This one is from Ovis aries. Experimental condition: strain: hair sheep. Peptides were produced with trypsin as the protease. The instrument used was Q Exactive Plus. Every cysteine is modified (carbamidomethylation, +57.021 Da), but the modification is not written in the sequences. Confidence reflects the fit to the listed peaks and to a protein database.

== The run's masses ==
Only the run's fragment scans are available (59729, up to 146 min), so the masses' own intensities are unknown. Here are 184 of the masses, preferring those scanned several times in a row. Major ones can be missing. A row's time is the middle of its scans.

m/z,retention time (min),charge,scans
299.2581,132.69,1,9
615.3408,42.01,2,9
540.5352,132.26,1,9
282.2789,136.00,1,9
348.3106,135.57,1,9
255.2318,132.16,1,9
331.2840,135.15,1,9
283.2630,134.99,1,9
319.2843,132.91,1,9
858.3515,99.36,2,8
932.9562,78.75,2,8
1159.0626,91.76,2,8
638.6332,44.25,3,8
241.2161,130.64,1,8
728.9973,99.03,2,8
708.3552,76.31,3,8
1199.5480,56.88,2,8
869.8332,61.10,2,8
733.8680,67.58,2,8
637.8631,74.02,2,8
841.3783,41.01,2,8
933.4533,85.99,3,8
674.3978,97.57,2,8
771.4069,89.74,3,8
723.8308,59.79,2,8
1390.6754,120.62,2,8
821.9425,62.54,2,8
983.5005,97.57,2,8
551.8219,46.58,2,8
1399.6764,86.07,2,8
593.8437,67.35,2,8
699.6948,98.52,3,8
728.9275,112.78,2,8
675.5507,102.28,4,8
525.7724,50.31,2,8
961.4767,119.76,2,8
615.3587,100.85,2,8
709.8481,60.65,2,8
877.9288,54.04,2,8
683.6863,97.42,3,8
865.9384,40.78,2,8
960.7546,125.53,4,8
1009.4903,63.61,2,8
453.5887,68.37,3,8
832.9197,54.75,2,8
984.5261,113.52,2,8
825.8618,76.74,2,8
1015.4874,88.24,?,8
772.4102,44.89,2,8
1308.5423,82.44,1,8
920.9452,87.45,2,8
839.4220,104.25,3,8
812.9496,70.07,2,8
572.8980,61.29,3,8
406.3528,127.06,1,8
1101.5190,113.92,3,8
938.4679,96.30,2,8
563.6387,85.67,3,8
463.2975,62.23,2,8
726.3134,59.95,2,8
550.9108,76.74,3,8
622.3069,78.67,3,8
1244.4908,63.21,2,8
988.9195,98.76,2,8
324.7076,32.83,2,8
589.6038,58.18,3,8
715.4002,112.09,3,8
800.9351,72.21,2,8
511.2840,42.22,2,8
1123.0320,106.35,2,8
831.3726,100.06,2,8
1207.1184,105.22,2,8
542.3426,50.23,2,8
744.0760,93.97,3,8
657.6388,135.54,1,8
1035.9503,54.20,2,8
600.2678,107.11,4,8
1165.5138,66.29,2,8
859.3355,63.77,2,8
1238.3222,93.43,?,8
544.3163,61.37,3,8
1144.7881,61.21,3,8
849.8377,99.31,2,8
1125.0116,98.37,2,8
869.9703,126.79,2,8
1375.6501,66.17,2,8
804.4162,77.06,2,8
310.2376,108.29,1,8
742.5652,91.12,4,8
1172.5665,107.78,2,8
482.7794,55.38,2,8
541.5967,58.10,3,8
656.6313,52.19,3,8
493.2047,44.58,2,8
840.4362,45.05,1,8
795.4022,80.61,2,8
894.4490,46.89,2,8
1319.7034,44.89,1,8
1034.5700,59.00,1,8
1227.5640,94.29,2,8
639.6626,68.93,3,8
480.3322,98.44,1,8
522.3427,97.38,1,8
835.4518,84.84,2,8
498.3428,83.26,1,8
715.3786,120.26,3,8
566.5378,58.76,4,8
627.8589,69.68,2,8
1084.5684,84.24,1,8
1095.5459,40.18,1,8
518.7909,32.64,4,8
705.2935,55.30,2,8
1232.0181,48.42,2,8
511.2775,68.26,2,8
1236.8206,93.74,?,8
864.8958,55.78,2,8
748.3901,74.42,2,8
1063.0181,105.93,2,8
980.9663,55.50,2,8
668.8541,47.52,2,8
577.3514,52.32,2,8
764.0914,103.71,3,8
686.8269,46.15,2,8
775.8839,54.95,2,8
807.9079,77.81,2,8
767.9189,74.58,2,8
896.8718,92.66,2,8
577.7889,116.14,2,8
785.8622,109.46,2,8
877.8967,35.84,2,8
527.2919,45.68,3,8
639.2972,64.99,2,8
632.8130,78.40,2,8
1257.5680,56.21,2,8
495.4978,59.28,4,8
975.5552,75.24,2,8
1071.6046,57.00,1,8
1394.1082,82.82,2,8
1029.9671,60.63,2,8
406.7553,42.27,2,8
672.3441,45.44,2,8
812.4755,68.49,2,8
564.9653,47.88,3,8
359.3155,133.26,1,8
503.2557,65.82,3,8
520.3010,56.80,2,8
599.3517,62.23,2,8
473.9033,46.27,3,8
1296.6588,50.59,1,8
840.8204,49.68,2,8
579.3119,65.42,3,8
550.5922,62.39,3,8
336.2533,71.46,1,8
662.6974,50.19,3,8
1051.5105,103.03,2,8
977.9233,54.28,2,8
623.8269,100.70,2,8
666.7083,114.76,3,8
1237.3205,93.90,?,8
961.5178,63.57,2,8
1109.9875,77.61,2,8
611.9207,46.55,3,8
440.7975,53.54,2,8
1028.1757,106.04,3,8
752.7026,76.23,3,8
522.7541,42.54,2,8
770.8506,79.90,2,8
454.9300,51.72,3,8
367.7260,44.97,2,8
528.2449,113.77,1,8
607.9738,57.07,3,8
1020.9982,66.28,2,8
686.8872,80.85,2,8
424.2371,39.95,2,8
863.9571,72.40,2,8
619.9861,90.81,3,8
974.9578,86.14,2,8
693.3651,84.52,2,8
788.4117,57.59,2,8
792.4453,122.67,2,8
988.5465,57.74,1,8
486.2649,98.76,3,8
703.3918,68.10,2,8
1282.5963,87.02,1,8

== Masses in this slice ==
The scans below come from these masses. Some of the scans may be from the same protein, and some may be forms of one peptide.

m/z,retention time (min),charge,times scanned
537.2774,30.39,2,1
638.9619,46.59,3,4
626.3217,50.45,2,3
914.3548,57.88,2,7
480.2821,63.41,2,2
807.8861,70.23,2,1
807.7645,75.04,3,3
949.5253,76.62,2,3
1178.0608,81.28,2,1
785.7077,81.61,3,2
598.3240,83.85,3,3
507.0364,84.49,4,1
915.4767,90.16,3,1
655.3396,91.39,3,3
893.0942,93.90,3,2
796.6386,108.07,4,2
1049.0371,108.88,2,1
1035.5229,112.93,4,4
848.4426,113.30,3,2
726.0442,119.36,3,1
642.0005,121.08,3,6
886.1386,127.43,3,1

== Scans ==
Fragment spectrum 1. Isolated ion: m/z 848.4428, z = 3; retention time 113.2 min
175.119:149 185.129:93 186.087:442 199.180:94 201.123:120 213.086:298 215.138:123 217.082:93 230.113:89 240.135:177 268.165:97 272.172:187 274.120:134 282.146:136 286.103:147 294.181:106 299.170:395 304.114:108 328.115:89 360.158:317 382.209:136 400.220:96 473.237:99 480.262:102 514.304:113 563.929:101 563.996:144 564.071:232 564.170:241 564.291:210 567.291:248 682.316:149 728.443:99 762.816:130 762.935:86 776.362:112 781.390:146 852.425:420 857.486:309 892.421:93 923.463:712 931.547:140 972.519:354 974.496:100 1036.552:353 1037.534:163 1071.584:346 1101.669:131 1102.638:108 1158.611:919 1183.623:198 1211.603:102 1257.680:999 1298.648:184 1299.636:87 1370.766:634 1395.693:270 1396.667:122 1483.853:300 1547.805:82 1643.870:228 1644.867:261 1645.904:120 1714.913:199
What each peak is: 175.119 -> y1+ +R, 272.172 -> y2+ +P, 514.304 -> y4+ +KN, 728.443 -> y6+ +TI, 857.486 -> y7+ +E, 972.519 -> y8+ +D, 1071.584 -> y9+ +V, 1158.611 -> y10+ +S, 1257.680 -> y11+ +V, 1370.766 -> y12+ +I, 1483.853 -> y13+ +L, 1643.870 -> y14+ +C, 1714.913 -> y15+ +A, 186.087 -> b2+ +NA, 299.170 -> b3+ +L, 400.220 -> b4+ +T, 282.146 -> b3-NH3+, 382.209 -> b4-H2O+, 185.129 -> internal-AL, 215.138 -> internal-LT, 217.082 -> internal-SE, 230.113 -> internal-AAS, 274.120 -> internal-CL, 1644.867 -> y14+ M+1
Best candidate: NALTAASEAACLIVSVDETIKNPR, 99%
Source protein: Chaperonin containing TCP1 subunit 7 (CCT7, A0AC11B8S7)

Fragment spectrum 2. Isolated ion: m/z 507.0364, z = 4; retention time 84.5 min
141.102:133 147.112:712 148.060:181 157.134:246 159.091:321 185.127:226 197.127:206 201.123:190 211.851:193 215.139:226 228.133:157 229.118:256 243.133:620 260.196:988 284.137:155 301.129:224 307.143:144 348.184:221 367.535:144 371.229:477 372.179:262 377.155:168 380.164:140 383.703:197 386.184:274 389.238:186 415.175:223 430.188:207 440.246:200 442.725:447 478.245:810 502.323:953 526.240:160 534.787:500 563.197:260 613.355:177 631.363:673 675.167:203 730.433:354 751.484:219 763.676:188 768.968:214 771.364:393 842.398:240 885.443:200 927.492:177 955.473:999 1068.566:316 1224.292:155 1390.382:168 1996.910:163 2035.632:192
What each peak is: 147.112 -> y1+ +K, 260.196 -> y2+ +L, 389.238 -> y3+ +E, 502.323 -> y4+ +L, 631.363 -> y5+ +E, 730.433 -> y6+ +V, 771.364 -> b6+, 386.184 -> b6++, 442.725 -> b7++ +I, 955.473 -> b8+ +A, 478.245 -> b8++, 1068.566 -> b9+ +L, 534.787 -> b9++, 371.229 -> y3-H2O+, 613.355 -> y5-H2O+, 526.240 -> b4-NH3+, 157.134 -> internal-IA-CO, 185.127 -> internal-IA, 201.123 -> internal-VE-CO, 215.139 -> internal-EL-CO, 228.133 -> internal-LN, 229.118 -> internal-VE, 243.133 -> internal-EL, 301.129 -> internal-YH, 372.179 -> internal-ELE, 415.175 -> internal-YHN
Best candidate: KYHNPMIALLNVELELK, 99%
Source protein: Chaperonin containing TCP1 subunit 7 (CCT7, A0AC11B8S7)

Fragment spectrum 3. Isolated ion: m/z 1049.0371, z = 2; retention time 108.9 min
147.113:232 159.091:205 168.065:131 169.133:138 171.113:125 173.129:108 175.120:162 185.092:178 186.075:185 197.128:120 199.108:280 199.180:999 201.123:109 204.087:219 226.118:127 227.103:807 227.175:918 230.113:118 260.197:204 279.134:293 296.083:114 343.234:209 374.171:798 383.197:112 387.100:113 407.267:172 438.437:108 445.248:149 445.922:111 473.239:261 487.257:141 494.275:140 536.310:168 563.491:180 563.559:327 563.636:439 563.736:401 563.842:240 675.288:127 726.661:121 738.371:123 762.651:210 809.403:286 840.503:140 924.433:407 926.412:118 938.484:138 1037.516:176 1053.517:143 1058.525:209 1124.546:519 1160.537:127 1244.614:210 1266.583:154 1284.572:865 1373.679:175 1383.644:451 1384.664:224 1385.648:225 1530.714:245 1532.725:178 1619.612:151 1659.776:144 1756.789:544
What each peak is: 147.113 -> y1+ +K, 260.197 -> y2+ +L, 407.267 -> y3+ +F, 536.310 -> y4+ +E, 738.371 -> y6+ +SD, 809.403 -> y7+ +A, 924.433 -> y8+ +D, 1037.516 -> y9+ +L, 1124.546 -> y10+ +S, 1284.572 -> y11+ +C, 1383.644 -> y12+ +V, 1530.714 -> y13+ +F, 1659.776 -> y14+ +E, 1756.789 -> y15+ +P, 227.175 -> b2+ +LI, 1266.583 -> y11-H2O+, 199.180 -> a2+, 173.129 -> internal-SL-CO, 199.108 -> internal-PE-CO, 201.123 -> internal-SL, 227.103 -> internal-PE, 374.171 -> internal-PEF, 473.239 -> internal-PEFV, 487.257 -> internal-IPEF
Best candidate: LIIPEFVCSLDASDEFLK with an M+1 precursor, 99%
Source protein: Adenylate kinase 7 (AK7, A0AC11BN33)

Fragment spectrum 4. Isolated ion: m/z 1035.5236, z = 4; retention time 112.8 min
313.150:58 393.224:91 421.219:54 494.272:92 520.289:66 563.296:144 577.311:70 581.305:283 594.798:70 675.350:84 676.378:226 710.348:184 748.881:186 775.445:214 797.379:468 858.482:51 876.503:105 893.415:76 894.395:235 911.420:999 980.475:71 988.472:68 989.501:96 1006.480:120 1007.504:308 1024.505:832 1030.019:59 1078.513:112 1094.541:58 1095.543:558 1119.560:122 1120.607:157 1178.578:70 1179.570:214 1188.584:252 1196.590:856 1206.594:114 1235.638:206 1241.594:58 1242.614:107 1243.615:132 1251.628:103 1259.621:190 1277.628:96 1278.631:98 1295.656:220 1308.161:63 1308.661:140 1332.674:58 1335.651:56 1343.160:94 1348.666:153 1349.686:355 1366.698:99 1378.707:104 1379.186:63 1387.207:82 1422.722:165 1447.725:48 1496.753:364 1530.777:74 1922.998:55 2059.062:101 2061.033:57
What each peak is: 393.224 -> y3+ +FAR, 494.272 -> y4+ +T, 581.305 -> y5+ +S, 710.348 -> y6+ +E, 797.379 -> y7+ +S, 911.420 -> y8+ +N, 1024.505 -> y9+ +L, 1095.543 -> y10+ +A, 1196.590 -> y11+ +T, 1295.656 -> y12+ +V, 1366.698 -> y13+ +A, 577.311 -> b6+, 676.378 -> b7+ +V, 775.445 -> b8+ +V, 876.503 -> b9+ +T, 1120.607 -> b11+ +ML, 1235.638 -> b12+ +D, 1349.686 -> b13+ +N, 675.350 -> b13++, 1496.753 -> b14+ +F, 748.881 -> b14++, 2059.062 -> b19+, 1030.019 -> b19++, 1251.628 -> b23++, 1308.161 -> b24++ +L, 1387.207 -> b26++ +SA, 1422.722 -> b27++ +A, 563.296 -> y5-H2O+, 893.415 -> y8-H2O+, 894.395 -> y8-NH3+, 1078.513 -> y10-NH3+, 1178.578 -> y11-H2O+, 1179.570 -> y11-NH3+, 1278.631 -> y12-NH3+, 858.482 -> b9-H2O+, 1332.674 -> b13-NH3+, 1242.614 -> b23-H2O++, 1343.160 -> b25-NH3++, 313.150 -> internal-PTN, 421.219 -> internal-PSHV, 520.289 -> internal-PSHVV, 1308.661 -> b24++ M+1
Best candidate: AALPSHVVTMLDNFPTNLHPMSQLSAAVTALNSESTFAR, 99%
Source protein: Citrate synthase (CS, A0AC11AV61)

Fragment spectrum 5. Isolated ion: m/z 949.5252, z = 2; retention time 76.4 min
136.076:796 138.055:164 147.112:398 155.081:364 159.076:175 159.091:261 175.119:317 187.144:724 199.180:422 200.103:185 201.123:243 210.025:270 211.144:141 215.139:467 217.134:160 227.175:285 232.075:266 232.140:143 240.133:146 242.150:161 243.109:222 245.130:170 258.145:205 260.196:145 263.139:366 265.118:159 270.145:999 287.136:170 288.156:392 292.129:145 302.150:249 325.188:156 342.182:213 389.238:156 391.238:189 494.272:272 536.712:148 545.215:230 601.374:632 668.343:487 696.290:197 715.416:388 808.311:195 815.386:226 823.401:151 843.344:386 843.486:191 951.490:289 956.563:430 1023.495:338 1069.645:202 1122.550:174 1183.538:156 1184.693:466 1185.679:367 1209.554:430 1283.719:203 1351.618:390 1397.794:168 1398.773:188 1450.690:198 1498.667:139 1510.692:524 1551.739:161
What each peak is: 147.112 -> y1+ +K, 260.196 -> y2+ +I, 391.238 -> y3+ +M, 601.374 -> y5+ +PL, 715.416 -> y6+ +N, 843.486 -> y7+ +Q, 956.563 -> y8+ +L, 1069.645 -> y9+ +I, 1184.693 -> y10+ +D, 1283.719 -> y11+ +V, 1397.794 -> y12+ +N, 215.139 -> b2+ +TI, 187.144 -> a2+, 287.136 -> internal-SAQ, 325.188 -> internal-NPL, 342.182 -> internal-PLM
Best candidate: TISAQNVDILQNPLMIK, 99%
Source protein: Alpha-galactosidase (JEQ12_015193, A0A836D5R0)

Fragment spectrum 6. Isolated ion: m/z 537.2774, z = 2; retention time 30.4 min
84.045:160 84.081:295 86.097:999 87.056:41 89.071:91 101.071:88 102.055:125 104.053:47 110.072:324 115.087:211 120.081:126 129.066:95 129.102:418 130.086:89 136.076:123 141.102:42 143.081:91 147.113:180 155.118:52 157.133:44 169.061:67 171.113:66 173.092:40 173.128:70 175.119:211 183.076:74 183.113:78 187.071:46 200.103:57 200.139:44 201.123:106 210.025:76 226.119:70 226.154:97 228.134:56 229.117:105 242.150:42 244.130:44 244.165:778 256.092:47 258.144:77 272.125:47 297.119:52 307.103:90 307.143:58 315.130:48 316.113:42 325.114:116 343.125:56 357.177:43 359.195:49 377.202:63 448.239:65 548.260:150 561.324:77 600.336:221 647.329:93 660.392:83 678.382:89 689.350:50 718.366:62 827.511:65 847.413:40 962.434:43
What each peak is: 147.113 -> y1+ +K, 244.165 -> y2+ +P, 359.195 -> y3+ +D, 600.336 -> y6+ +GAI, 187.071 -> b2+ +EG, 129.102 -> y1-H2O+, 130.086 -> y1-NH3+, 226.154 -> y2-H2O+, 169.061 -> b2-H2O+, 256.092 -> b3-H2O+, 343.125 -> b4-H2O+, 102.055 -> a1+, 242.150 -> internal-IGA, 258.144 -> internal-SIG, 357.177 -> internal-GAID, 84.045 -> Imm-E-H2O, 84.081 -> Imm-K-NH3, 86.097 -> Imm-L/I
Best candidate: EGSSIGAIDPK, 99%
Source protein: Citrate synthase (CS, A0AC11AV61)

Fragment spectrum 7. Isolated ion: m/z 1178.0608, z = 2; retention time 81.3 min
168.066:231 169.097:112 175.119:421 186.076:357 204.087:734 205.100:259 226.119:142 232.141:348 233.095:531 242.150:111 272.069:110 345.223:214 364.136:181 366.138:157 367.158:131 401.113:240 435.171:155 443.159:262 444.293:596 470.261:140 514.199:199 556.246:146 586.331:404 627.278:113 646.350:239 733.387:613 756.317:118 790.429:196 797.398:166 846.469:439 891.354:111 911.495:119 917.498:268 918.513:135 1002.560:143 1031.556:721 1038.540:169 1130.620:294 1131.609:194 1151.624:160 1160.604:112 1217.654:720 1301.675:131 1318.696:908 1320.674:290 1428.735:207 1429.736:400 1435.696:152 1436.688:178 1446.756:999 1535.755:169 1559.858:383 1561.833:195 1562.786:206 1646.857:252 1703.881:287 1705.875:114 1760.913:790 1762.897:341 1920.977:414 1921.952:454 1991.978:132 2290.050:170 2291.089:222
What each peak is: 175.119 -> y1+ +R, 232.141 -> y2+ +G, 345.223 -> y3+ +L, 444.293 -> y4+ +V, 646.350 -> y6+ +SD, 733.387 -> y7+ +S, 846.469 -> y8+ +L, 917.498 -> y9+ +A, 1031.556 -> y10+ +N, 1130.620 -> y11+ +V, 1217.654 -> y12+ +S, 1318.696 -> y13+ +T, 1446.756 -> y14+ +Q, 1559.858 -> y15+ +I, 1646.857 -> y16+ +S, 1703.881 -> y17+ +G, 1760.913 -> y18+ +G, 1920.977 -> y19+ +C, 1991.978 -> y20+ +A, 233.095 -> b2+ +TM, 364.136 -> b3+ +M, 435.171 -> b4+ +A, 1301.675 -> y13-NH3+, 1428.735 -> y14-H2O+, 1429.736 -> y14-NH3+, 891.354 -> b9-H2O+, 205.100 -> a2+, 242.150 -> internal-IQ
Best candidate: TMMACGGSIQTSVNALSSDVLGR, 99%
Source protein: Chaperonin containing TCP1 subunit 7 (CCT7, A0AC11B8S7)

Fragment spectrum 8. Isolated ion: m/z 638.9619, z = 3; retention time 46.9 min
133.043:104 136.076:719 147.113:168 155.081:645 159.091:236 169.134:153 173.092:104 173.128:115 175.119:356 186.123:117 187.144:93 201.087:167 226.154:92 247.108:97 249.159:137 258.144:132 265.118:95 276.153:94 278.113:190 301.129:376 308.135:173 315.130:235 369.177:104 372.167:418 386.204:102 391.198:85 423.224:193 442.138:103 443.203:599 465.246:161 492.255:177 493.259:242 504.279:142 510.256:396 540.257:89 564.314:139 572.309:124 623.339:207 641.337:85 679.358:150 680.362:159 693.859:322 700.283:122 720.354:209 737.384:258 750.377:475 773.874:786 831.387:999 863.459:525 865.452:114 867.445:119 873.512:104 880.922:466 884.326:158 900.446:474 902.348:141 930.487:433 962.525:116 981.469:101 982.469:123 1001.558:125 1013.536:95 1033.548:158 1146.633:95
What each peak is: none
Best candidate: unknown

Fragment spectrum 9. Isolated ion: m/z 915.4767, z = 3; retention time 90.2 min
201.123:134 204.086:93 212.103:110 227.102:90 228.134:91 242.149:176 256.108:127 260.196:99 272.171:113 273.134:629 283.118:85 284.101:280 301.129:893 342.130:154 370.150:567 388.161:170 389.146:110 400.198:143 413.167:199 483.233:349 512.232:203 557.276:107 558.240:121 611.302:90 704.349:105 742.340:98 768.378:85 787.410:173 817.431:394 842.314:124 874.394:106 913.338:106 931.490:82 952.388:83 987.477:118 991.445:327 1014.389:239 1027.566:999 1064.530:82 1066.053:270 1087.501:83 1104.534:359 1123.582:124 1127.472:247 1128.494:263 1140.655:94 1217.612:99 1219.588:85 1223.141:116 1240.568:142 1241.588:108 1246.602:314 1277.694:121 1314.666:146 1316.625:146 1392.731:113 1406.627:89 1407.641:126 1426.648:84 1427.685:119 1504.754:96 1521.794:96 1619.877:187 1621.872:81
What each peak is: 260.196 -> y2+ +LK, 817.431 -> y7+, 1027.566 -> y9+ +PL, 1140.655 -> y10+ +I, 1277.694 -> y11+ +H, 1392.731 -> y12+ +D, 1619.877 -> y14+ +VQ, 1066.053 -> y19++, 301.129 -> b2+ +NW, 388.161 -> b3+ +S, 283.118 -> b2-H2O+, 284.101 -> b2-NH3+, 370.150 -> b3-H2O+, 483.233 -> b4-H2O+, 273.134 -> a2+, 201.123 -> internal-SL, 227.102 -> internal-PE, 228.134 -> internal-VQ, 342.130 -> internal-PED, 413.167 -> internal-PEDA, 512.232 -> internal-PEDAV, 558.240 -> internal-PTTEE, 611.302 -> internal-PEDAVV
Best candidate: NWSLLPEDAVVQDHIPLPTTEELK, 90%
Source protein: Protein XRP2 (JEQ12_020036, A0A836CP34)

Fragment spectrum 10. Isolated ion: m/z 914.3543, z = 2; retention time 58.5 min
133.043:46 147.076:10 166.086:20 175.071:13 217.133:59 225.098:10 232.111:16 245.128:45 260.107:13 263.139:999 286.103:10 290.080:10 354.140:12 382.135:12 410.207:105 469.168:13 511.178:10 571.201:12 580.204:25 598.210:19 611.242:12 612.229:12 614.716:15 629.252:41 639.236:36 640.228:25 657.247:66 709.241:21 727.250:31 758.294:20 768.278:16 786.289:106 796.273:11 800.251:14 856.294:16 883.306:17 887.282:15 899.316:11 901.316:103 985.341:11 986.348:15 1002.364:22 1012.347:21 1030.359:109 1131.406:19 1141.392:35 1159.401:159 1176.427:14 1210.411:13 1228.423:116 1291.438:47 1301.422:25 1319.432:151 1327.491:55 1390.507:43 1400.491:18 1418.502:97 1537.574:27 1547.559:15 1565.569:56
What each peak is: none
Best candidate: none found

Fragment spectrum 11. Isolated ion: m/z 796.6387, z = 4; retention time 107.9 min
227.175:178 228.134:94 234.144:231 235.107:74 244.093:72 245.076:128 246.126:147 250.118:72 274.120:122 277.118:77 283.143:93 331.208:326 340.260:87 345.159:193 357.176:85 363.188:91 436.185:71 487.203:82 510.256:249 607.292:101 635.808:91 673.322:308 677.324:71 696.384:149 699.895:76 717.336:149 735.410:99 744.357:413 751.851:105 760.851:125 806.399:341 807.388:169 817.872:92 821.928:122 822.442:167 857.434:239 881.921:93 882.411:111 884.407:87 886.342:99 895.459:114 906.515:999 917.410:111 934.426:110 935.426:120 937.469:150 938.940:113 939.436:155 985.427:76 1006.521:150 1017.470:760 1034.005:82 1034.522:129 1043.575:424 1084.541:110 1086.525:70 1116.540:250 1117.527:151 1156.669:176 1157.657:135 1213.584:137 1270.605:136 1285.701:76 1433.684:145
What each peak is: 331.208 -> y3+ +VGR, 696.384 -> y6+ +HID, 906.515 -> y8+ +PI, 1043.575 -> y9+ +H, 1156.669 -> y10+ +I, 1285.701 -> y11+ +E, 699.895 -> y12++ +L, 821.928 -> y14++ +DE, 895.459 -> y15++ +F, 1034.005 -> y17++ +NY, 886.342 -> b8-H2O+, 487.203 -> internal-DELE
Best candidate: DVNTEDETVLNYFDELEIHPIHIDVGR with an M+1 precursor, 90%
Source protein: Adenylate kinase 7 (AK7, A0AC11BN33)

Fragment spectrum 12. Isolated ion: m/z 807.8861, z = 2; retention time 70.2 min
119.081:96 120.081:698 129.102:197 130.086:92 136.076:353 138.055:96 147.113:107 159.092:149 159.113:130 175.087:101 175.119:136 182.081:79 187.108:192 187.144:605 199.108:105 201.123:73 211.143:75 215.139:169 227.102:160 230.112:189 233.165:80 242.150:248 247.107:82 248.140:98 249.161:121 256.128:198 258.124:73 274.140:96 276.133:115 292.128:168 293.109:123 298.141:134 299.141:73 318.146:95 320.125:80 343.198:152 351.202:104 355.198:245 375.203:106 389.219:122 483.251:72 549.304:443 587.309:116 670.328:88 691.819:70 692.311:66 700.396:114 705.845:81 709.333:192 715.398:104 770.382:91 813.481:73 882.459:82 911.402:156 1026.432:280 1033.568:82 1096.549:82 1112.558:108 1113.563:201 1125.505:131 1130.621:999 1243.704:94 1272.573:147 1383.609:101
What each peak is: none
Best candidate: unidentified
A peptide near this m/z would explain some peaks: SVSVLPGYLISPEVR, charge 2, m/z 808.46; its peaks: 175.119 -> y1+, 187.108 -> b2+, 274.140 -> b3+, 700.396 -> y6+, 813.481 -> y7+, 1033.568 -> y9+, 1130.621 -> y10+, 1243.704 -> y11+

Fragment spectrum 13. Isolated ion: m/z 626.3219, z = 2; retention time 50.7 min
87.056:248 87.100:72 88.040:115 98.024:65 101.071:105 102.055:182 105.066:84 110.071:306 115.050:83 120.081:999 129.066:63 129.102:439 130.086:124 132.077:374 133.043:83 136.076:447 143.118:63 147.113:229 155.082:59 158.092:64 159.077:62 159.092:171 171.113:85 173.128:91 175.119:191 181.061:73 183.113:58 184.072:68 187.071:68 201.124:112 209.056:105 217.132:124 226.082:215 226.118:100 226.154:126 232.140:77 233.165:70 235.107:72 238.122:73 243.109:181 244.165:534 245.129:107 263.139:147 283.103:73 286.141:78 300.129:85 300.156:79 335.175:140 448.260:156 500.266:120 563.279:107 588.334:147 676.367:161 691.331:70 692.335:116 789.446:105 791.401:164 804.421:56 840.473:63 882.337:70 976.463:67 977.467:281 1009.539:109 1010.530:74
What each peak is: 147.113 -> y1+ +K, 244.165 -> y2+ +P, 448.260 -> y4+ +GF, 563.279 -> y5+ +D, 676.367 -> y6+ +L, 789.446 -> y7+ +I, 1009.539 -> y9+ +GY, 243.109 -> b2+ +NQ, 300.129 -> b3+ +G, 129.102 -> y1-H2O+, 130.086 -> y1-NH3+, 226.154 -> y2-H2O+, 226.082 -> b2-NH3+, 283.103 -> b3-NH3+, 87.056 -> a1+, 286.141 -> internal-LDG, 88.040 -> Imm-D, 101.071 -> Imm-Q, 120.081 -> Imm-F, 136.076 -> Imm-Y
Best candidate: NQGYILDGFPK, 99%
Source protein: Adenylate kinase 7 (AK7, A0AC11BN33)

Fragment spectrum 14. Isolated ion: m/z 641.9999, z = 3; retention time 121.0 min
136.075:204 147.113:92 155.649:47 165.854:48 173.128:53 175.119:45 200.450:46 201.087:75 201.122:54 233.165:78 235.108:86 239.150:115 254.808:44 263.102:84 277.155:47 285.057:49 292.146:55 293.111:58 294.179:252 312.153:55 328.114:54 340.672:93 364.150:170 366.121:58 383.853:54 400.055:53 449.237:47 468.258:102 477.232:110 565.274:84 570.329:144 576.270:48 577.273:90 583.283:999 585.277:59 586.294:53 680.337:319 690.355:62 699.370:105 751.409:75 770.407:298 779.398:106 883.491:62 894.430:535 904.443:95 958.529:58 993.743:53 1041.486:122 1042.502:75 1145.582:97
What each peak is: 147.113 -> y1+ +K, 294.179 -> y2+ +F, 570.329 -> y4+ +YL, 699.370 -> y5+ +E, 770.407 -> y6+ +A, 883.491 -> y7+ +L, 1145.582 -> y9+ +DF, 468.258 -> b4+, 583.283 -> b5+ +D, 292.146 -> b5++, 680.337 -> b6+ +P, 340.672 -> b6++, 779.398 -> b7+ +V, 894.430 -> b8+ +D, 1041.486 -> b9+ +F, 277.155 -> y2-NH3+, 904.443 -> y15-NH3++, 239.150 -> b2-NH3+, 565.274 -> b5-H2O+, 751.409 -> a7+, 201.087 -> internal-AE, 235.108 -> internal-DF-CO, 263.102 -> internal-DF, 293.111 -> internal-EY, 312.153 -> internal-DPV, 328.114 -> internal-PDD, 364.150 -> internal-AEY, 477.232 -> internal-LAEY, 136.075 -> Imm-Y
Best candidate: VRPDDPVDFLAEYLFK, 99%
Source protein: Adenylate kinase 7 (AK7, A0AC11BN33)

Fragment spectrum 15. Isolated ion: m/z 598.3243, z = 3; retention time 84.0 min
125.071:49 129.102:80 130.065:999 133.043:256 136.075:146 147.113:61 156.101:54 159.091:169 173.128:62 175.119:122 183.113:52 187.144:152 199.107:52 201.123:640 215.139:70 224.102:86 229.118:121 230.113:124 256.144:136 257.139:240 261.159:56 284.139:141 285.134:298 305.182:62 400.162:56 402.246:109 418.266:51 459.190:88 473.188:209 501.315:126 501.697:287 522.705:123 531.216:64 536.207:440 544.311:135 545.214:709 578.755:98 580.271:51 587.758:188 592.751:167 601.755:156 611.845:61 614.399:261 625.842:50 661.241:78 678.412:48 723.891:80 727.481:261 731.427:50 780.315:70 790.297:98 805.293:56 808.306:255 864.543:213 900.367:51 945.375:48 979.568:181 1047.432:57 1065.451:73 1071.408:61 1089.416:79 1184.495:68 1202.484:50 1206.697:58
What each peak is: 175.119 -> y1+ +R, 402.246 -> y3+ +NL, 501.315 -> y4+ +V, 614.399 -> y5+ +L, 727.481 -> y6+ +L, 864.543 -> y7+ +H, 979.568 -> y8+ +D, 1206.697 -> y10+ +NI, 229.118 -> b2+ +DL, 723.891 -> y12-NH3++, 201.123 -> a2+
Best candidate: DLTQENIDHLLVNLR, 99%
Source protein: Adenylate kinase 7 (AK7, A0AC11BN33)

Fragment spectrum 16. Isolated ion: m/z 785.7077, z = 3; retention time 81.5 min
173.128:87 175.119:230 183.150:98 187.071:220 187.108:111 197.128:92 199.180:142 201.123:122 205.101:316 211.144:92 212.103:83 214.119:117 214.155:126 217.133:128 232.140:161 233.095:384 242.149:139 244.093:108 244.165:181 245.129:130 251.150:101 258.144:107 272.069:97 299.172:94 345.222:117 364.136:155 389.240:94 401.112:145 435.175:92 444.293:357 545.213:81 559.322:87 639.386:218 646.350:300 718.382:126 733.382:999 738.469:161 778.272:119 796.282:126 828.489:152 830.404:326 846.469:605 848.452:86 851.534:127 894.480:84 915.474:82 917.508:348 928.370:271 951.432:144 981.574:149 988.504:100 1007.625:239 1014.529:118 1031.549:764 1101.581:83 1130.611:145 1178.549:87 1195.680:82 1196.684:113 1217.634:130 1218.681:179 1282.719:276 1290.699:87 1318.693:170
The same neutral mass as scan 7, in a different charge state and at about the same time. Recurring here: that scan's y6+, y7+, y8+, y9+, y10+, y11+, y12+ and y13+.
What each peak is: 175.119 -> y1+ +R, 232.140 -> y2+ +G, 345.222 -> y3+ +L, 444.293 -> y4+ +V, 559.322 -> y5+ +D, 646.350 -> y6+ +S, 733.382 -> y7+ +S, 846.469 -> y8+ +L, 917.508 -> y9+ +A, 1031.549 -> y10+ +N, 1130.611 -> y11+ +V, 1217.634 -> y12+ +S, 1318.693 -> y13+ +T, 233.095 -> b2+ +TM, 364.136 -> b3+ +M, 435.175 -> b4+ +A, 796.282 -> b8+, 1014.529 -> y10-NH3+, 778.272 -> b8-H2O+, 205.101 -> a2+, 173.128 -> internal-SI-CO, 187.108 -> internal-SV, 201.123 -> internal-SI, 214.119 -> internal-VN, 214.155 -> internal-IQ-CO, 242.149 -> internal-IQ, 258.144 -> internal-GSI, 299.172 -> internal-NAL
Best candidate: TMMACGGSIQTSVNALSSDVLGR, 99%
Source protein: Chaperonin containing TCP1 subunit 7 (CCT7, A0AC11B8S7)

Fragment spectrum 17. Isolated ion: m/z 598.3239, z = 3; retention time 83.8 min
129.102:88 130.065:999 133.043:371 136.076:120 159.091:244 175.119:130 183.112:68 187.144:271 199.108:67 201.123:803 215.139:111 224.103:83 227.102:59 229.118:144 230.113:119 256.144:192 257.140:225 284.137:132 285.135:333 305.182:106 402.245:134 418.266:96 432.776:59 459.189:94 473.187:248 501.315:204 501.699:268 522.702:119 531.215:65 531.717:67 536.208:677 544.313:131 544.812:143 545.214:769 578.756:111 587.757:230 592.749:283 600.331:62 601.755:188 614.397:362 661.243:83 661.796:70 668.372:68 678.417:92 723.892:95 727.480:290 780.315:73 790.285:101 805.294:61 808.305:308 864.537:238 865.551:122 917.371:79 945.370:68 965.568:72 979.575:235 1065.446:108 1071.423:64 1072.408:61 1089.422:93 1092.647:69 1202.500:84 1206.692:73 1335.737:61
The same precursor as scan 15 and at about the same time. Shared peaks include that scan's y1+, y3+, y4+, y5+, y6+, y7+, y8+ and y10+.
What each peak is: 175.119 -> y1+ +R, 402.245 -> y3+ +NL, 501.315 -> y4+ +V, 614.397 -> y5+ +L, 727.480 -> y6+ +L, 864.537 -> y7+ +H, 432.776 -> y7++, 979.575 -> y8+ +D, 1092.647 -> y9+ +I, 1206.692 -> y10+ +N, 1335.737 -> y11+ +E, 668.372 -> y11++, 229.118 -> b2+ +DL, 723.892 -> y12-NH3++, 201.123 -> a2+
Best candidate: DLTQENIDHLLVNLR, 99%
Source protein: Adenylate kinase 7 (AK7, A0AC11BN33)
Likely co-fragmented peptide: TLASLNPESSLFIIASK, charge 3, m/z 597.67; its peaks: 215.139 -> b2+, 305.182 -> y3+, 418.266 -> y4+, 600.331 -> b6+, 678.417 -> y6+, 965.568 -> y9+

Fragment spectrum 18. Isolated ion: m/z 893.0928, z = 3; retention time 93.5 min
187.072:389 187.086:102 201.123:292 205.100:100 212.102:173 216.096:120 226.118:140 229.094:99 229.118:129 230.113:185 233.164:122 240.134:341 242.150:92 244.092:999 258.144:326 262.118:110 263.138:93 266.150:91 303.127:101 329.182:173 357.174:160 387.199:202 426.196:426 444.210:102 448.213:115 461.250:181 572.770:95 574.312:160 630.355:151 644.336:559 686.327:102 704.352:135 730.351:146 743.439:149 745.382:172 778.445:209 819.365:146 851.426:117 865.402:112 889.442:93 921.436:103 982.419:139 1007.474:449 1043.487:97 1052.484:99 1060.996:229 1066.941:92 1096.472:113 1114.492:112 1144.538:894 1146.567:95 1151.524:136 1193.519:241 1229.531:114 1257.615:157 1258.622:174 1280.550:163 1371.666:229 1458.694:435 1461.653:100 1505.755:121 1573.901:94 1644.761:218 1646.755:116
What each peak is: 448.213 -> y4+, 644.336 -> y6+ +PV, 745.382 -> y7+ +T, 1007.474 -> y9+ +DF, 1144.538 -> y10+ +H, 572.770 -> y10++, 1257.615 -> y11+ +I, 1371.666 -> y12+ +N, 686.327 -> y12++, 1458.694 -> y13+ +S, 1644.761 -> y14+ +W, 1060.996 -> y18++, 187.072 -> b2+ +DA, 244.092 -> b3+ +G, 357.174 -> b4+ +L, 444.210 -> b5+ +S, 704.352 -> b7+ +IF, 921.436 -> y16-H2O++, 1052.484 -> y18-NH3++, 426.196 -> b5-H2O+, 216.096 -> a3+, 329.182 -> a4+, 201.123 -> internal-LS, 229.094 -> internal-NN, 240.134 -> internal-GLS-H2O, 242.150 -> internal-AGL, 258.144 -> internal-GLS, 262.118 -> internal-FN, 1258.622 -> y11+ M+1
Best candidate: DAGLSIFNNTWSNIHDFTPVSGER, 99%
Source protein: Protein XRP2 (JEQ12_020036, A0A836CP34)

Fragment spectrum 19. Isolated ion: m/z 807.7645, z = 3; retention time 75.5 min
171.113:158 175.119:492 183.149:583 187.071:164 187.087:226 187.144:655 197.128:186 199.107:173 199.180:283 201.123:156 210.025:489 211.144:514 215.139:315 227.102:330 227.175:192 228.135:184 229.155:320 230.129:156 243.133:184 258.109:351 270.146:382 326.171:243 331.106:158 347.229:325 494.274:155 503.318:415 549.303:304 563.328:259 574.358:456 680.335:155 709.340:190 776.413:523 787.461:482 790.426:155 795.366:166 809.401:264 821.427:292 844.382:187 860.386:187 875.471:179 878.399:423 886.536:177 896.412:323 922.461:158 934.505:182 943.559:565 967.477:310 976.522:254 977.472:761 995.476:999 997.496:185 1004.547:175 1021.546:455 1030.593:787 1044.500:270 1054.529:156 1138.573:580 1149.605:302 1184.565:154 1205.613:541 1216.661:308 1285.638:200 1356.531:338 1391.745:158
What each peak is: none
Best candidate: not identified

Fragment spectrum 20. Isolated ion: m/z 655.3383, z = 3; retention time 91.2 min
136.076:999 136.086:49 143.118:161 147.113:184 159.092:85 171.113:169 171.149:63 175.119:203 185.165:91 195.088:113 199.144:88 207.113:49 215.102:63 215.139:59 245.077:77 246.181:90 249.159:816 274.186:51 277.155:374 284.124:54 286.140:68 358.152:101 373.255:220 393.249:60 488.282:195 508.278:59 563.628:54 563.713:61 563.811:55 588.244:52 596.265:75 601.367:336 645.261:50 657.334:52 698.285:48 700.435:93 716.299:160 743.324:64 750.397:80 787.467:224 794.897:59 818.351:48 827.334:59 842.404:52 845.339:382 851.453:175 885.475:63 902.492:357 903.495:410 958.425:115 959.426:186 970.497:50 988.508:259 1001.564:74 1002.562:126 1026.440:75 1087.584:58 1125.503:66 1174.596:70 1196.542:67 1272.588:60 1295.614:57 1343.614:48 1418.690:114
What each peak is: 147.113 -> y1+ +K, 246.181 -> y2+ +V, 393.249 -> y3+ +F, 508.278 -> y4+ +D, 750.397 -> y6+ +LE, 851.453 -> y7+ +T, 988.508 -> y8+ +H, 1087.584 -> y9+ +V, 1174.596 -> y10+ +S, 1418.690 -> y12+ +DE, 794.897 -> y14++ +AV, 277.155 -> b2+ +YL, 970.497 -> y8-H2O+, 249.159 -> a2+, 286.140 -> internal-AVD, 136.076 -> Imm-Y
Best candidate: YLVAVDESVHTLEDFVK, 99%
Source protein: Adenylate kinase 7 (AK7, A0AC11BN33)

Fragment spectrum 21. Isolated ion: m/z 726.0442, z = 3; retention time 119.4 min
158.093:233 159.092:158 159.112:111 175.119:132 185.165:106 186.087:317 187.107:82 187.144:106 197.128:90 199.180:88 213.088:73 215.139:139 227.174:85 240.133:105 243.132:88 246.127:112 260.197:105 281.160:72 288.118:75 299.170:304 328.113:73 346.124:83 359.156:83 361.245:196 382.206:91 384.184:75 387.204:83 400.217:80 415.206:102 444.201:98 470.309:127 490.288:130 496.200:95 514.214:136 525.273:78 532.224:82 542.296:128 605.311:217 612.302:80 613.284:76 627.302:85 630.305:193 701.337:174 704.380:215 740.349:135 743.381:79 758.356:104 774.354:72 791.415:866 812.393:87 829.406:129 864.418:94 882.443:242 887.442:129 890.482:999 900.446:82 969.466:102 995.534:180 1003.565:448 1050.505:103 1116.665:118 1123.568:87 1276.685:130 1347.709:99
Against scan 1, this peptide measures about 367.20 Da lighter. Shared peaks include that scan's b2+, b3+ and b4+. Moved by the same mass: that scan's y6+ to 361.245 (y3+ here), y7+ to 490.288 (y4+ here), y8+ to 605.311 (y5+ here), y9+ to 704.380 (y6+ here), y10+ to 791.415 (y7+ here).
What each peak is: 260.197 -> y2+ +IK, 361.245 -> y3+ +T, 490.288 -> y4+ +E, 605.311 -> y5+ +D, 704.380 -> y6+ +V, 791.415 -> y7+ +S, 890.482 -> y8+ +V, 1003.565 -> y9+ +I, 1116.665 -> y10+ +L, 1276.685 -> y11+ +C, 1347.709 -> y12+ +A, 186.087 -> b2+ +NA, 299.170 -> b3+ +L, 400.217 -> b4+ +T, 542.296 -> b6+ +AA, 758.356 -> b8+ +SE, 829.406 -> b9+ +A, 900.446 -> b10+ +A, 387.204 -> y7-H2O++, 281.160 -> b3-H2O+, 382.206 -> b4-H2O+, 525.273 -> b6-NH3+, 612.302 -> b7-NH3+, 740.349 -> b8-H2O+, 882.443 -> b10-H2O+, 158.093 -> a2+, 159.112 -> internal-VS-CO, 187.107 -> internal-VS, 187.144 -> internal-LT-CO, 197.128 -> internal-LT-H2O, 199.180 -> internal-LI-CO, 215.139 -> internal-LT, 227.174 -> internal-LI, 288.118 -> internal-ASE, 328.113 -> internal-DET-H2O, 346.124 -> internal-DET, 359.156 -> internal-AASE
Best candidate: NALTAASEAACLIVSVDETIK, 99%
Source protein: Chaperonin containing TCP1 subunit 7 (CCT7, A0AC11B8S7)

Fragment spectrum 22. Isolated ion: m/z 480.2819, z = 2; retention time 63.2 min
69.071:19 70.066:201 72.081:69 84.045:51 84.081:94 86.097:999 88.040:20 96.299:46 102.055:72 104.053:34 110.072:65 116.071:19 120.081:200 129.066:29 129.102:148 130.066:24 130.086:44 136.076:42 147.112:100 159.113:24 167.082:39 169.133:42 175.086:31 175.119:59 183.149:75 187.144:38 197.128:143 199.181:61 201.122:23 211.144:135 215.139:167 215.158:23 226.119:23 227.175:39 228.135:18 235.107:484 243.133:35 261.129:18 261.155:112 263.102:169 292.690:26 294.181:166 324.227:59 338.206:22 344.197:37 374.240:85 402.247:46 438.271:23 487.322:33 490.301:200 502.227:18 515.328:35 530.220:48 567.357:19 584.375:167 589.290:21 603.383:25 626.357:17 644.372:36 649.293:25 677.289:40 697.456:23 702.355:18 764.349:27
What each peak is: 147.112 -> y1+ +K, 261.155 -> y2+ +N, 374.240 -> y3+ +L, 487.322 -> y4+ +L, 584.375 -> y5+ +P, 292.690 -> y5++, 697.456 -> y6+ +L, 263.102 -> b2+ +DF, 129.102 -> y1-H2O+, 130.086 -> y1-NH3+, 88.040 -> a1+, 235.107 -> a2+, 183.149 -> internal-LP-CO, 199.181 -> internal-LL-CO, 211.144 -> internal-LP, 227.175 -> internal-LL, 228.135 -> internal-LN, 324.227 -> internal-LPL, 438.271 -> internal-PLLN, 70.066 -> Imm-P, 84.081 -> Imm-K-NH3, 86.097 -> Imm-L/I, 120.081 -> Imm-F
Best candidate: DFLPLLNK, 99%
Source protein: Protein XRP2 (JEQ12_020036, A0A836CP34)

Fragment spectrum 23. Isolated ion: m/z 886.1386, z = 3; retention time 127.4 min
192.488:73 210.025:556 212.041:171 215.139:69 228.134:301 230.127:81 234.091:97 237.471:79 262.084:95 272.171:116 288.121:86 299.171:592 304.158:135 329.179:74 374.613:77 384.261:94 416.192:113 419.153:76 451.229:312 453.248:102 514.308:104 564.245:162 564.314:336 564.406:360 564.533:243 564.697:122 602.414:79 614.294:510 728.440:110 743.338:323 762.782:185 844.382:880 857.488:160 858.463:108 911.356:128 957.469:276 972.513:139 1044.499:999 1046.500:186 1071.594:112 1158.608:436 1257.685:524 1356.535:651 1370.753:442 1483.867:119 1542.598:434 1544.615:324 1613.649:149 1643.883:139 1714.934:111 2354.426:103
Against scan 1, the neutral mass is about 113.09 Da heavier. Shared peaks include scan 1's y8+, y9+, y10+, y11+, y12+, y13+, y14+ and y15+. Shifted by that mass: scan 1's b2+ to 299.171 (b3+ here).
What each peak is: 272.171 -> y2+ +PR, 514.308 -> y4+ +KN, 728.440 -> y6+ +TI, 857.488 -> y7+ +E, 972.513 -> y8+ +D, 1071.594 -> y9+ +V, 1158.608 -> y10+ +S, 1257.685 -> y11+ +V, 1370.753 -> y12+ +I, 1483.867 -> y13+ +L, 1643.883 -> y14+ +C, 1714.934 -> y15+ +A, 228.134 -> b2+ +IN, 299.171 -> b3+ +A, 288.121 -> internal-ASE
Best candidate: INALTAASEAACLIVSVDETIKNPR, 99%
Source protein: Chaperonin containing TCP1 subunit 7 (CCT7, A0AC11B8S7)

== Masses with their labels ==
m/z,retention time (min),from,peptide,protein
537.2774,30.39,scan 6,EGSSIGAIDPK,Citrate synthase (A0AC11AV61)
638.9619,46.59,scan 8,not assigned,-
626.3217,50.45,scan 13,NQGYILDGFPK,AK7
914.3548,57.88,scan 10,not assigned,-
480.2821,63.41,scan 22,DFLPLLNK,Protein XRP2 (A0A836CP34)
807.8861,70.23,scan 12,not assigned,-
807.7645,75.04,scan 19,not assigned,-
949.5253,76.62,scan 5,TISAQNVDILQNPLMIK,Alpha-galactosidase (A0A836D5R0)
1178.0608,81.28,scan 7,TMMACGGSIQTSVNALSSDVLGR,CCT7
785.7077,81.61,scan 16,TMMACGGSIQTSVNALSSDVLGR,CCT7
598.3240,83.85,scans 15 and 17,DLTQENIDHLLVNLR,AK7
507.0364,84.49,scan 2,KYHNPMIALLNVELELK,CCT7
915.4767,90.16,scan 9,NWSLLPEDAVVQDHIPLPTTEELK,Protein XRP2 (A0A836CP34)
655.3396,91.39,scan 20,YLVAVDESVHTLEDFVK,AK7
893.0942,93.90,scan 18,DAGLSIFNNTWSNIHDFTPVSGER,Protein XRP2 (A0A836CP34)
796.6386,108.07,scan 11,DVNTEDETVLNYFDELEIHPIHIDVGR with an M+1 precursor,AK7
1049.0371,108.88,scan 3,LIIPEFVCSLDASDEFLK with an M+1 precursor,AK7
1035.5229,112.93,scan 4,AALPSHVVTMLDNFPTNLHPMSQLSAAVTALNSESTFAR,Citrate synthase (A0AC11AV61)
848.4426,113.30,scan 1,NALTAASEAACLIVSVDETIKNPR,CCT7
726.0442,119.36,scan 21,NALTAASEAACLIVSVDETIK,CCT7
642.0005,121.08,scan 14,VRPDDPVDFLAEYLFK,AK7
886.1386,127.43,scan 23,INALTAASEAACLIVSVDETIKNPR,CCT7

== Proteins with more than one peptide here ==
- Scans 1, 2, 7, 16, 21 and 23: 5 peptides of Chaperonin containing TCP1 subunit 7 (CCT7, A0AC11B8S7). These scans cover residues 231-247, 322-344 and 500-524 of its 543 residues.
- Scans 3, 11, 13, 14, 15, 17 and 20: 6 peptides of Adenylate kinase 7 (AK7, A0AC11BN33). These scans cover residues 274-290, 314-328, 475-485, 515-532, 562-588 and 702-717 of its 723 residues.
- Scans 4 and 6: 2 peptides of Citrate synthase (CS, A0AC11AV61). These scans cover residues 145-183 and 223-233 of its 466 residues.
- Scans 9, 18 and 22: 3 peptides of Protein XRP2 (JEQ12_020036, A0A836CP34). These scans cover residues 161-208 and 287-294 of its 1637 residues.